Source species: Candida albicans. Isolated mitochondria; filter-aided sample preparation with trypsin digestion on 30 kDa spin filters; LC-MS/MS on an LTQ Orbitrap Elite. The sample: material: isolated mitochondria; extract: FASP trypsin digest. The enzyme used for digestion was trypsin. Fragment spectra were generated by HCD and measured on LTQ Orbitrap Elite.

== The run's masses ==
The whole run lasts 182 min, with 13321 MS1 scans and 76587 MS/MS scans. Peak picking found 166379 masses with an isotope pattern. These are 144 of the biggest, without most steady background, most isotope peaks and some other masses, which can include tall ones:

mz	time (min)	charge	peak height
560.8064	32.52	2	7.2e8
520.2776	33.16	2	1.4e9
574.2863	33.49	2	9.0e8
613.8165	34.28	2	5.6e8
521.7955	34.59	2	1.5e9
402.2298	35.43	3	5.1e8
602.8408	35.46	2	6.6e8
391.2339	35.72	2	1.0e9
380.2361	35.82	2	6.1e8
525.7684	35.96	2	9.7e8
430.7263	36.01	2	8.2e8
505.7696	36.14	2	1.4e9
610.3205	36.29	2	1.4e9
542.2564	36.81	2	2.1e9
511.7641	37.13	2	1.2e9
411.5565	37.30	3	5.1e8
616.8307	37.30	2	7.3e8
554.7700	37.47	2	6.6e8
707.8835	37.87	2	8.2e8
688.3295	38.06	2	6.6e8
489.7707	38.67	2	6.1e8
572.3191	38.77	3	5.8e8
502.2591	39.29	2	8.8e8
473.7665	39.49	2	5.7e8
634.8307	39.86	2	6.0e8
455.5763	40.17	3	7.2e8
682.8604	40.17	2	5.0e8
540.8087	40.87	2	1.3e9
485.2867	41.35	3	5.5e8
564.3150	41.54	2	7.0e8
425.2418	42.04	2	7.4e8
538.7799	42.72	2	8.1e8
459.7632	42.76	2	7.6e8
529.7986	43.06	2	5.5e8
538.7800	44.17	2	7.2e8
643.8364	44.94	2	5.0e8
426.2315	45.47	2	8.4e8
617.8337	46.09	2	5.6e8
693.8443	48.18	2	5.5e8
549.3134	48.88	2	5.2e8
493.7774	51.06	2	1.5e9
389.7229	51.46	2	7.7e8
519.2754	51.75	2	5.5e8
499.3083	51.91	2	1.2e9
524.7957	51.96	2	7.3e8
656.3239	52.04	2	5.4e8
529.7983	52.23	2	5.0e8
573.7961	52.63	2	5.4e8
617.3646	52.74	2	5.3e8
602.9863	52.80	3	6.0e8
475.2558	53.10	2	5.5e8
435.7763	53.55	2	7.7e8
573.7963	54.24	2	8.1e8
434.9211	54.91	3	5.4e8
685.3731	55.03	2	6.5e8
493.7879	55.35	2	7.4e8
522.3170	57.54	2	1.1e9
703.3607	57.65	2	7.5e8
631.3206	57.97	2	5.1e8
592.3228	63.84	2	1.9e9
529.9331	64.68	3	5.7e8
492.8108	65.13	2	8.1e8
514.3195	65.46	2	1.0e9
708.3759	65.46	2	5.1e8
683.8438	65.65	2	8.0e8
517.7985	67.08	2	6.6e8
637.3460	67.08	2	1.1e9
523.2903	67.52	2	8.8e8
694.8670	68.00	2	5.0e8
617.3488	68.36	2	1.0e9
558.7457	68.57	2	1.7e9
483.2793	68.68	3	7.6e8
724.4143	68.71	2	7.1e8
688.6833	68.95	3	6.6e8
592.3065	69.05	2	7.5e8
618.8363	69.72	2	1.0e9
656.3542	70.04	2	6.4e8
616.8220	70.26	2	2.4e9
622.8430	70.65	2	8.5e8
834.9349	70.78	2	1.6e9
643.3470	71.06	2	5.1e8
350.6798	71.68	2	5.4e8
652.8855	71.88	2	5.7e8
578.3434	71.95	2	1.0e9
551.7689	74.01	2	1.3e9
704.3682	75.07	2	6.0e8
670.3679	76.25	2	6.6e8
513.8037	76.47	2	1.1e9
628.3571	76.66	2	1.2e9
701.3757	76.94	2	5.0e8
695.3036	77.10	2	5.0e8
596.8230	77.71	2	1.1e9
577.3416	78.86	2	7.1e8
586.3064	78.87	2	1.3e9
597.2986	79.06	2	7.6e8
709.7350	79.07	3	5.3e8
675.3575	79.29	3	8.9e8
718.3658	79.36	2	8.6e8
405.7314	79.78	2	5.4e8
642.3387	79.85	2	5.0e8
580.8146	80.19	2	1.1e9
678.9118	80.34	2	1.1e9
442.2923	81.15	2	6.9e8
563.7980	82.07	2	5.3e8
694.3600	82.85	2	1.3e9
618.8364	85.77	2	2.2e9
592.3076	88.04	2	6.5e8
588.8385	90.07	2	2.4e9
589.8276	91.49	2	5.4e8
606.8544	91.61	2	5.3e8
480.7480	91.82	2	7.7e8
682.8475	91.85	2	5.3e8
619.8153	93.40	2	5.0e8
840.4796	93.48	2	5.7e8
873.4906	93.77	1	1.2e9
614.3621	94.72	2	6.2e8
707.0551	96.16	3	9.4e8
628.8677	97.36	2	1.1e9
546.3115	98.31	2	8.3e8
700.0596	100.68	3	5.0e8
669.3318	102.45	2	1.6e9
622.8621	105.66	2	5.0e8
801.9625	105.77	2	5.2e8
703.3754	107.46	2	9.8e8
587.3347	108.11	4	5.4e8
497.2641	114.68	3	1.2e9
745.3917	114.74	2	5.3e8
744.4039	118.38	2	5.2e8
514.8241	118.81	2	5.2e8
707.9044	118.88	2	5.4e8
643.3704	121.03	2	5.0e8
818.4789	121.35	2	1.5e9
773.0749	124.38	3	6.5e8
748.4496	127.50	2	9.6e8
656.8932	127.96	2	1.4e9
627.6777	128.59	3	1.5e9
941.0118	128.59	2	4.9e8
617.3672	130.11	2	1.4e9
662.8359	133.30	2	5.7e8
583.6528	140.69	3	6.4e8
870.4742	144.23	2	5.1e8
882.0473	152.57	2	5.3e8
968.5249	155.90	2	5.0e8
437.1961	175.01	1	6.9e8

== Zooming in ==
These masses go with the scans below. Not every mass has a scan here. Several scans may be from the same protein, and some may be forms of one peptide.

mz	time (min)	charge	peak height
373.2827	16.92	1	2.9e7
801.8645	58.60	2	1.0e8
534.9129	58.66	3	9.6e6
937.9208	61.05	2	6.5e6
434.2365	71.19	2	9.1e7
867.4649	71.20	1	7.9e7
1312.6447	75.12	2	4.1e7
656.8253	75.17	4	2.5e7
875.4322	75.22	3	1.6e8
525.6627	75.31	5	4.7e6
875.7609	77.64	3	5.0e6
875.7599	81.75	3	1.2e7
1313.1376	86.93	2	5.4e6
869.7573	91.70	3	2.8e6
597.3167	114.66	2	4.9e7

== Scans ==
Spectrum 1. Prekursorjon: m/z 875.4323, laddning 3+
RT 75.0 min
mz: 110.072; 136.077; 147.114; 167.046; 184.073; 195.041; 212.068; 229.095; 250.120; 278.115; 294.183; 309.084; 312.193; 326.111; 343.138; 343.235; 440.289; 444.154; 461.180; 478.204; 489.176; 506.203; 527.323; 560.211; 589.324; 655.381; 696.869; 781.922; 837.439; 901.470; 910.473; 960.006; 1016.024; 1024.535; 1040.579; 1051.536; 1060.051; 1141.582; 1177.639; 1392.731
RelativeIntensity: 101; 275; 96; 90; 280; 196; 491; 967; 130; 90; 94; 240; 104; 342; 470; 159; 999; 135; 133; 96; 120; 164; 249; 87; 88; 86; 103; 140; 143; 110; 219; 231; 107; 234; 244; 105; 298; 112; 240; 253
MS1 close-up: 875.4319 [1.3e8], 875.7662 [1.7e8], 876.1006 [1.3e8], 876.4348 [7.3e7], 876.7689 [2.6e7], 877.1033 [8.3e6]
Peptide call: NNNYAEVEQGISQHSANLQSPPVK (99%)
From: Copper transport protein CTR1 (CTR1, Q59NP1)
Fragment ions: 110.072 [imm(H)], 136.077 [imm(Y)], 147.114 [y1], 212.068 [b2-NH3], 229.095 [b2], 250.120 [int(NY-CO)], 278.115 [int(NY)], 294.183 [int(PPV)], 326.111 [b3-NH3], 343.138 [b3], 343.235 [y3], 440.289 [y4], 478.204 [a4], 489.176 [b4-NH3], 506.203 [b4], 527.323 [y5], 560.211 [b5-NH3], 589.324 [y11++], 655.381 [y6], 696.869 [y13++], 781.922 [y15++], 837.439 [y16-NH3++], 901.470 [y17-H2O++], 910.473 [y17++], 960.006 [y18++], 1016.024 [y19-NH3++], 1024.535 [y19++], 1040.579 [y10], 1051.536 [y20-NH3++], 1060.051 [y20++], 1141.582 [y21++], 1177.639 [y11], 1392.731 [y13]

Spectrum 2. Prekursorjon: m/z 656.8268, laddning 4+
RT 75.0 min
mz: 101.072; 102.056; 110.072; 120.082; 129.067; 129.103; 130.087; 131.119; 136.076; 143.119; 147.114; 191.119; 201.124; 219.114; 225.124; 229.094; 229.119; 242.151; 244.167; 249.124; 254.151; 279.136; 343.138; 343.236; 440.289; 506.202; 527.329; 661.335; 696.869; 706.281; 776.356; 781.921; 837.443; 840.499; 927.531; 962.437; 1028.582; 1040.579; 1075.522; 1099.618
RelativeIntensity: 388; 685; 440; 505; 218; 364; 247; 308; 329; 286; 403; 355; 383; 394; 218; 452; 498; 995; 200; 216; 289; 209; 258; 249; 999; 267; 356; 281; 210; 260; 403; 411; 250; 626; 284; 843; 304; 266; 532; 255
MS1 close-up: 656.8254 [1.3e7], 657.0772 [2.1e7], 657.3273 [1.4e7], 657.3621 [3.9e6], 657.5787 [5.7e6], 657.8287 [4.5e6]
The same neutral mass as scan 1, in a different charge state and at about the same time. Shared peaks include that scan's b3, b4, y1, y3, y4, y10, y13++ and y15++.
Peptide call: NNNYAEVEQGISQHSANLQSPPVK (90%)
From: Copper transport protein CTR1 (CTR1, Q59NP1)
Fragment ions: 101.072 [imm(Q)], 102.056 [imm(E)], 110.072 [imm(H)], 129.103 [y1-H2O], 130.087 [y1-NH3], 136.076 [imm(Y)], 147.114 [y1], 229.094 [b2], 343.138 [b3], 343.236 [y3], 440.289 [y4], 506.202 [b4], 696.869 [y13++], 706.281 [b6], 781.921 [y15++], 837.443 [y16-NH3++], 1040.579 [y10]

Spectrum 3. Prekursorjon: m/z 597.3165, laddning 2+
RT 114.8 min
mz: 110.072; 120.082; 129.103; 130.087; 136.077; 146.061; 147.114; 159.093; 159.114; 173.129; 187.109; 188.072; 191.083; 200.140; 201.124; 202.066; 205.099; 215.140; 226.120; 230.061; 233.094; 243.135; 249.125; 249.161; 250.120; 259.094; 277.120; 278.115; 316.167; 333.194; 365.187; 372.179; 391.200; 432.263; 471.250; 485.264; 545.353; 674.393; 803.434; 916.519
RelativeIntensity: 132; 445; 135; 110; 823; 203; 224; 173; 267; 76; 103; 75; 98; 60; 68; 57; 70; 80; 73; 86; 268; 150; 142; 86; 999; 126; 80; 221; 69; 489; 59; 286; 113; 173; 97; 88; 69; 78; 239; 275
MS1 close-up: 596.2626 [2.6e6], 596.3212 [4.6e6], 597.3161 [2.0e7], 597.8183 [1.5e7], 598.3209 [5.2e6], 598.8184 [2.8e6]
Peptide call: NYLEEIVWK (99%)
From: Copper transport protein CTR1 (CTR1, Q59NP1)
Fragment ions: 129.103 [y1-H2O], 130.087 [y1-NH3], 136.077 [imm(Y)], 147.114 [y1], 159.093 [imm(W)], 215.140 [int(LE-CO)], 243.135 [int(LE)], 250.120 [a2], 259.094 [int(EE)], 278.115 [b2], 316.167 [y2-NH3], 333.194 [y2], 372.179 [int(LEE)], 391.200 [b3], 432.263 [y3], 471.250 [int(EEIV)], 485.264 [int(LEEI)], 545.353 [y4], 674.393 [y5], 803.434 [y6], 916.519 [y7]

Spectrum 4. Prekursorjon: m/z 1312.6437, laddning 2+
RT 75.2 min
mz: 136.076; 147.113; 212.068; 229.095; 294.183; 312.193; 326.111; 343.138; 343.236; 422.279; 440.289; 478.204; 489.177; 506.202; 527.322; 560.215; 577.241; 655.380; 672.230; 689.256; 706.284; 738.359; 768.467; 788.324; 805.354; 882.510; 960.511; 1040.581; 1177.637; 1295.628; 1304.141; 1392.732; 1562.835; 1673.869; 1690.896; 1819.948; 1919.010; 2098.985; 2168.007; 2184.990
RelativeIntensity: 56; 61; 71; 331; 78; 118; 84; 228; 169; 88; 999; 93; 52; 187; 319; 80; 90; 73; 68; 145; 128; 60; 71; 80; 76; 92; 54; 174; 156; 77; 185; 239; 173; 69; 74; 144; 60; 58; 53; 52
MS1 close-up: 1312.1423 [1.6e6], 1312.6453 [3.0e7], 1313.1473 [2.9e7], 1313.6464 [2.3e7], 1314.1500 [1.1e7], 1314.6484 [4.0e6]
Same neutral mass as scan 1, at another charge and at about the same time. Shared peaks include scan 1's y1, y3, y4, y5, y6, y10, y11 and y13.
Peptide call: NNNYAEVEQGISQHSANLQSPPVK (99%)
From: Copper transport protein CTR1 (CTR1, Q59NP1)
Fragment ions: 136.076 [imm(Y)], 147.113 [y1], 212.068 [b2-NH3], 229.095 [b2], 294.183 [int(PPV)], 326.111 [b3-NH3], 343.138 [b3], 343.236 [y3], 422.279 [y4-H2O], 440.289 [y4], 478.204 [a4], 489.177 [b4-NH3], 506.202 [b4], 527.322 [y5], 560.215 [b5-NH3], 577.241 [b5], 655.380 [y6], 689.256 [b6-NH3], 706.284 [b6], 768.467 [y7], 788.324 [b7-NH3], 805.354 [b7], 882.510 [y8], 1040.581 [y10], 1177.637 [y11], 1304.141 [precursor-NH3++], 1392.732 [y13], 1562.835 [y15], 1673.869 [y16-NH3], 1690.896 [y16], 1819.948 [y17], 1919.010 [y18], 2184.990 [b20]

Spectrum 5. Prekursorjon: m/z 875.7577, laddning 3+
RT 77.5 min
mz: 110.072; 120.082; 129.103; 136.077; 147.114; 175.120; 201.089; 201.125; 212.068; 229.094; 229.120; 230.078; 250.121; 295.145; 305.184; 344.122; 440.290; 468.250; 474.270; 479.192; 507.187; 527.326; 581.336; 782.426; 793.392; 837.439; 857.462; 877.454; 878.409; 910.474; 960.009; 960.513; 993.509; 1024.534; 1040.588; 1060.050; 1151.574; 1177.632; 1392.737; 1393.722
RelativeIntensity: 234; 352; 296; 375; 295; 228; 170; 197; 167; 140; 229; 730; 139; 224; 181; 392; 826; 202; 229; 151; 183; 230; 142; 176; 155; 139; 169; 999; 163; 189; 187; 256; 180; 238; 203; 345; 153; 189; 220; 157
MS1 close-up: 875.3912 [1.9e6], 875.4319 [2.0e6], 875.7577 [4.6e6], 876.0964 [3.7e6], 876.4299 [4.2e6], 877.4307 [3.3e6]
Against scan 2, this peptide measures about 0.97 Da heavier. The peaks in common include scan 2's b2, y1, y4 and y10. Shifted by that mass: scan 2's b4 to 507.187.
Peptide call: NNN[Deamidated]YAEVEQGISQHSANLQSPPVK (80%) or N[Deamidated]NNYAEVEQGISQHSANLQSPPVK (10%) or NN[Deamidated]NYAEVEQGISQHSANLQSPPVK (10%)
Positional isomers that this scan does not fully resolve.
From: Copper transport protein CTR1 (CTR1, Q59NP1)
Fragment ions (top candidate): 110.072 [imm(H)], 129.103 [y1-H2O], 136.077 [imm(Y)], 147.114 [y1], 201.089 [int(AE)], 201.125 [int(IS)], 212.068 [b2-NH3], 229.094 [b2], 229.120 [int(EV)], 230.078 [int(NN[Deamidated])], 344.122 [b3], 440.290 [y4], 479.192 [a4], 507.187 [b4], 527.326 [y5], 837.439 [y16-NH3++], 910.474 [y17++], 960.009 [y18++], 960.513 [y18++ iso1], 1024.534 [y19++], 1040.588 [y10], 1060.050 [y20++], 1177.632 [y11], 1392.737 [y13]

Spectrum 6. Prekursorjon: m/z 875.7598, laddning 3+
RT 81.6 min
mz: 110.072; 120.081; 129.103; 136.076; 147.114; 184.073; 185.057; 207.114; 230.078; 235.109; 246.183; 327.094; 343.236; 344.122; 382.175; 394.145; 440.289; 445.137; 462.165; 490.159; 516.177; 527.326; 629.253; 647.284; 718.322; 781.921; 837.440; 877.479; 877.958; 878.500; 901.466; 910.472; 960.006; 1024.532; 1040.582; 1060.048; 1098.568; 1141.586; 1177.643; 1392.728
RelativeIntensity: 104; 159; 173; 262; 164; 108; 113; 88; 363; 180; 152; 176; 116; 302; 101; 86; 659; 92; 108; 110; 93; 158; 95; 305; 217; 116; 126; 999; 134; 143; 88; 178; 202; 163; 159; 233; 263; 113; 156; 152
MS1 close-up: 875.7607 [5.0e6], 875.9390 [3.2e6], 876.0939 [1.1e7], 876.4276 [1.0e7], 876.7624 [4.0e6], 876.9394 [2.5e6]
Relative to scan 2, the neutral mass is about 0.98 Da heavier. Recurring here: scan 2's y1, y3, y4, y10 and y15++. Moved by the same mass: that scan's b2 to 230.078, b3 to 344.122.
Peptide call: NN[Deamidated]NYAEVEQGISQHSANLQSPPVK (65%) or N[Deamidated]NNYAEVEQGISQHSANLQSPPVK (35%)
Positional isomers that this scan does not fully resolve.
From: Copper transport protein CTR1 (CTR1, Q59NP1)
Fragment ions (top candidate): 110.072 [imm(H)], 129.103 [y1-H2O], 136.076 [imm(Y)], 147.114 [y1], 207.114 [int(YA-CO)], 230.078 [b2], 235.109 [int(YA)], 246.183 [y2], 327.094 [b3-NH3], 343.236 [y3], 344.122 [b3], 440.289 [y4], 490.159 [b4-NH3], 527.326 [y5], 781.921 [y15++], 837.440 [y16-NH3++], 901.466 [y17-H2O++], 910.472 [y17++], 960.006 [y18++], 1024.532 [y19++], 1040.582 [y10], 1060.048 [y20++], 1141.586 [y21++], 1177.643 [y11], 1392.728 [y13]

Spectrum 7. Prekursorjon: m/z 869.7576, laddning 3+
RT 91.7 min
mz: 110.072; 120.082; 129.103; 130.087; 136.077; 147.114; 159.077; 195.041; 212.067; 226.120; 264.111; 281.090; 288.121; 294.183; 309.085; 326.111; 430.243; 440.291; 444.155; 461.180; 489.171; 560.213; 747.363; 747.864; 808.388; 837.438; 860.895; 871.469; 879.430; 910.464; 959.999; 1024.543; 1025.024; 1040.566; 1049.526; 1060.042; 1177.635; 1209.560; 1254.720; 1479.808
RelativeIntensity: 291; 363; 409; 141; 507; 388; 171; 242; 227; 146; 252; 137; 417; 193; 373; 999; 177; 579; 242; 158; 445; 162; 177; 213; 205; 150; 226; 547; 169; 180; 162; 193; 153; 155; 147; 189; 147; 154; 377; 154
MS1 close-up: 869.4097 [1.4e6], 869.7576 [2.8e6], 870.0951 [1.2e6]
Peptide call: N[Ammonia-loss]NNYAEVEQGISQHSANLQSPPVK (20%) or NN[Ammonia-loss]NYAEVEQGISQHSANLQSPPVK (20%) or another sequence or form (60%)
Positional isomers that this scan does not fully resolve.
From: Copper transport protein CTR1 (CTR1, Q59NP1), if the peptide is right
Fragment ions (top candidate): 110.072 [imm(H)], 129.103 [y1-H2O], 130.087 [y1-NH3], 136.077 [imm(Y)], 147.114 [y1], 159.077 [int(SA)], 195.041 [b2-NH3], 212.067 [b2], 294.183 [int(PPV)], 309.085 [b3-NH3], 326.111 [b3], 440.291 [y4], 461.180 [a4], 489.171 [b4], 560.213 [b5], 837.438 [y16-NH3++], 910.464 [y17++], 959.999 [y18++], 1024.543 [y19++], 1040.566 [y10], 1060.042 [y20++], 1177.635 [y11]

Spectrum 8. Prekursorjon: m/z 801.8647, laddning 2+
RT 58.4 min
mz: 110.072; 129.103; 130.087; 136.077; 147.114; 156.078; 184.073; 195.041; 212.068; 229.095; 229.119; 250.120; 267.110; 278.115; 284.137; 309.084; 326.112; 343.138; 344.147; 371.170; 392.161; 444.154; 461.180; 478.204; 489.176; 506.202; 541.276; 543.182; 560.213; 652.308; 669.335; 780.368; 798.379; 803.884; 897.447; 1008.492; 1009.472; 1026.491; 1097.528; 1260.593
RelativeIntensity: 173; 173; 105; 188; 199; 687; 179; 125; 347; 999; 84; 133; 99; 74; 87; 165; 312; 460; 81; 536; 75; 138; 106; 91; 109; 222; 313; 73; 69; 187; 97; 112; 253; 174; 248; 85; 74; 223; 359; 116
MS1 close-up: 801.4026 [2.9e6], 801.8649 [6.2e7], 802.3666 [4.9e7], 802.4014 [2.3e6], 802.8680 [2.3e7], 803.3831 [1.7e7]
Against scan 4, this peptide measures about 1021.56 Da lighter. The peaks in common include scan 4's b2, b3 and b4. Shifted by that mass: that scan's y11 to 156.078 (y1 here), y13 to 371.170 (y3 here), y15 to 541.276 (y5 here), y16 to 669.335 (y6 here), y17 to 798.379 (y7 here).
Peptide call: NNNYAEVEQGISQH (99%)
From: Copper transport protein CTR1 (CTR1, Q59NP1)
Fragment ions: 110.072 [imm(H)], 136.077 [imm(Y)], 156.078 [y1], 212.068 [b2-NH3], 229.095 [b2], 229.119 [int(EV)], 250.120 [int(NY-CO)], 267.110 [y2-NH3], 278.115 [int(NY)], 284.137 [y2], 326.112 [b3-NH3], 343.138 [b3], 371.170 [y3], 392.161 [int(NNY)], 478.204 [a4], 489.176 [b4-NH3], 506.202 [b4], 541.276 [y5], 560.213 [b5-NH3], 652.308 [y6-NH3], 669.335 [y6], 780.368 [y7-H2O], 798.379 [y7], 897.447 [y8], 1009.472 [y9-NH3], 1026.491 [y9], 1097.528 [y10], 1260.593 [y11]

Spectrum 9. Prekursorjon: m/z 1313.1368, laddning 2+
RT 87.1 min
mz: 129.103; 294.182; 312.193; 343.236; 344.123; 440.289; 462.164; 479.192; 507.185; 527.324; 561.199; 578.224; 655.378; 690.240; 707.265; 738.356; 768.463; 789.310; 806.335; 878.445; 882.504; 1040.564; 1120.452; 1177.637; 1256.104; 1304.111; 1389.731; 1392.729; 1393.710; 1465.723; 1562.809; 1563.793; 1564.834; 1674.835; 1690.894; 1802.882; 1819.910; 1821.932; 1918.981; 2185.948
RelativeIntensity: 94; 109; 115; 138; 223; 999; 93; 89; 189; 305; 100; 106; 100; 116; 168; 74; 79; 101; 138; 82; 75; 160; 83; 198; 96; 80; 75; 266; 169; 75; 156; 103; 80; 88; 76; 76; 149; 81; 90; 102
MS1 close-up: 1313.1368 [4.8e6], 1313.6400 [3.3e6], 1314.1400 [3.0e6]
Peptide call: NN[Deamidated]NYAEVEQGISQHSANLQSPPVK (45%) or NNN[Deamidated]YAEVEQGISQHSANLQSPPVK (40%) or N[Deamidated]NNYAEVEQGISQHSANLQSPPVK (15%)
Positional isomers that this scan does not fully resolve.
From: Copper transport protein CTR1 (CTR1, Q59NP1)
Fragment ions (top candidate): 129.103 [y1-H2O], 294.182 [int(PPV)], 343.236 [y3], 344.123 [b3], 440.289 [y4], 479.192 [a4], 507.185 [b4], 527.324 [y5], 561.199 [b5-NH3], 578.224 [b5], 655.378 [y6], 690.240 [b6-NH3], 707.265 [b6], 768.463 [y7], 789.310 [b7-NH3], 806.335 [b7], 882.504 [y8], 1040.564 [y10], 1120.452 [b10], 1177.637 [y11], 1256.104 [y23++], 1304.111 [precursor-H2O++], 1392.729 [y13], 1562.809 [y15], 1690.894 [y16], 1802.882 [y17-NH3], 1819.910 [y17], 1918.981 [y18], 2185.948 [b20]

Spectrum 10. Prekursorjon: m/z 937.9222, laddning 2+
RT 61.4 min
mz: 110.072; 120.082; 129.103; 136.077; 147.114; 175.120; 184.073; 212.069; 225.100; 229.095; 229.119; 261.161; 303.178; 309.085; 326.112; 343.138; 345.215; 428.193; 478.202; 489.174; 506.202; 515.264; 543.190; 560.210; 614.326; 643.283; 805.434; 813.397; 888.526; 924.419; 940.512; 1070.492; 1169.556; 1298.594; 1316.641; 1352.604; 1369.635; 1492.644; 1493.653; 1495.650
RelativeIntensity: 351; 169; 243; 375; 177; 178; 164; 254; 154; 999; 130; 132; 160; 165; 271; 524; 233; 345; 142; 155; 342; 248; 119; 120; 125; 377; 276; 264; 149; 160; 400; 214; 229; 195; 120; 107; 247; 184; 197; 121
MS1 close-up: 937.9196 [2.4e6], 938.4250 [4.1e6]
Compared with scan 8, the neutral mass is about 272.12 Da heavier. Shared peaks include that scan's b2, b3 and b4. Shifted by that mass: that scan's y1 to 428.193 (y4 here), y3 to 643.283 (y6 here), y5 to 813.397 (y8 here), y7 to 1070.492 (y10 here), y8 to 1169.556 (y11 here).
Peptide call: NNNYAEVEQGISQHSAN (99%)
From: Copper transport protein CTR1 (CTR1, Q59NP1)
Fragment ions: 110.072 [imm(H)], 136.077 [imm(Y)], 212.069 [b2-NH3], 225.100 [int(HS)], 229.095 [b2], 229.119 [int(EV)], 326.112 [b3-NH3], 343.138 [b3], 428.193 [y4], 489.174 [b4-NH3], 506.202 [b4], 560.210 [b5-NH3], 643.283 [y6], 813.397 [y8], 924.419 [y9-NH3], 1070.492 [y10], 1169.556 [y11], 1298.594 [y12], 1352.604 [y13-NH3], 1369.635 [y13]

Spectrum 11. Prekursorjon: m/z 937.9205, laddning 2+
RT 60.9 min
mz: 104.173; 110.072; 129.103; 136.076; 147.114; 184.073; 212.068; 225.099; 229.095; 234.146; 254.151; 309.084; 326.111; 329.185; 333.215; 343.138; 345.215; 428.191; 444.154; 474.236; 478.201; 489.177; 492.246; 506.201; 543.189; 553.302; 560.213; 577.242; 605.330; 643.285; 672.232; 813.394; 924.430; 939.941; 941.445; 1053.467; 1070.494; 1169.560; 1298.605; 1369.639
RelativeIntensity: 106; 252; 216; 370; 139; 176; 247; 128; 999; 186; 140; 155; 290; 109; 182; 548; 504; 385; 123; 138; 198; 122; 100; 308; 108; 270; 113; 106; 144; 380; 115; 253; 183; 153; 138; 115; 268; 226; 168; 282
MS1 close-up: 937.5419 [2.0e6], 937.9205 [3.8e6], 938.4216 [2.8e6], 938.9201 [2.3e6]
The same precursor as scan 10. Shared peaks include scan 10's b4, y4, y6, y8, y10, y11, y12 and y13.
Peptide call: NNNYAEVEQGISQHSAN (99%)
From: Copper transport protein CTR1 (CTR1, Q59NP1)
Fragment ions: 110.072 [imm(H)], 136.076 [imm(Y)], 212.068 [b2-NH3], 225.099 [int(HS)], 229.095 [b2], 326.111 [b3-NH3], 329.185 [int(ISQ)], 343.138 [b3], 428.191 [y4], 489.177 [b4-NH3], 506.201 [b4], 560.213 [b5-NH3], 577.242 [b5], 643.285 [y6], 813.394 [y8], 924.430 [y9-NH3], 941.445 [y9], 1053.467 [y10-NH3], 1070.494 [y10], 1169.560 [y11], 1298.605 [y12], 1369.639 [y13]

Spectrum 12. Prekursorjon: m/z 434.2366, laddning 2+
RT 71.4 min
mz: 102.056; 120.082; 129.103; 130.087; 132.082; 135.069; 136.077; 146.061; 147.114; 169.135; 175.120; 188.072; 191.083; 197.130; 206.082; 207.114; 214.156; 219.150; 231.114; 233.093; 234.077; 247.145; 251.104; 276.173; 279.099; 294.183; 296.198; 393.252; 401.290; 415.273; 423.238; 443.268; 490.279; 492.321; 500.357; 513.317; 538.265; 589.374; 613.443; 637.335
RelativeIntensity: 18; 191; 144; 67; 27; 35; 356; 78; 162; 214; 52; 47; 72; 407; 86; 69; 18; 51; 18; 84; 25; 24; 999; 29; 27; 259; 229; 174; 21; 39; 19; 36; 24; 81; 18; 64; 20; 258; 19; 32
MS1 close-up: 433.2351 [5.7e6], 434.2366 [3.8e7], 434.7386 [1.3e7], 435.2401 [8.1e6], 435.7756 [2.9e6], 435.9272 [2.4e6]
Peptide call: DYPVVFK (99%)
From: Copper transport protein CTR1 (CTR1, Q59NP1)
Fragment ions: 120.082 [imm(F)], 129.103 [y1-H2O], 130.087 [y1-NH3], 136.077 [imm(Y)], 147.114 [y1], 169.135 [int(PV-CO)], 197.130 [int(PV)], 219.150 [int(VF-CO)], 247.145 [int(VF)], 251.104 [a2], 276.173 [y2-H2O], 279.099 [b2], 294.183 [y2], 296.198 [int(PVV)], 393.252 [y3], 443.268 [int(PVVF)], 492.321 [y4], 589.374 [y5]

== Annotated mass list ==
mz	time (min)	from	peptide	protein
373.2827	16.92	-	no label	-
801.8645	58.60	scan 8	NNNYAEVEQGISQH	CTR1
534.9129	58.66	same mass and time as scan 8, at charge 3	NNNYAEVEQGISQH	CTR1
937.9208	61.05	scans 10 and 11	NNNYAEVEQGISQHSAN	CTR1
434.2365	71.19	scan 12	DYPVVFK	CTR1
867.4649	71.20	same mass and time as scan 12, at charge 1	DYPVVFK	CTR1
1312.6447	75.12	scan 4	NNNYAEVEQGISQHSANLQSPPVK	CTR1
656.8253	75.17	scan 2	NNNYAEVEQGISQHSANLQSPPVK	CTR1
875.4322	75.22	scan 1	NNNYAEVEQGISQHSANLQSPPVK	CTR1
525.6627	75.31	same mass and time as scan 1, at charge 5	NNNYAEVEQGISQHSANLQSPPVK	CTR1
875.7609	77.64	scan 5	NNN[Deamidated]YAEVEQGISQHSANLQSPPVK (site uncertain)	CTR1
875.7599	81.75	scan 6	NN[Deamidated]NYAEVEQGISQHSANLQSPPVK (site uncertain)	CTR1
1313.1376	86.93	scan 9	NN[Deamidated]NYAEVEQGISQHSANLQSPPVK (site uncertain)	CTR1
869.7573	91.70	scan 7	N[Ammonia-loss]NNYAEVEQGISQHSANLQSPPVK (only a guess)	CTR1, if the peptide is right
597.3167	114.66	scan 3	NYLEEIVWK	CTR1

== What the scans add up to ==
- Scans 1, 2, 3, 4, 5, 6, 8, 9, 10, 11 and 12: 5 peptides of Copper transport protein CTR1 (CTR1, Q59NP1). These scans cover residues 74-80 and 112-144 of its 251 residues. Scan 7 may belong here too.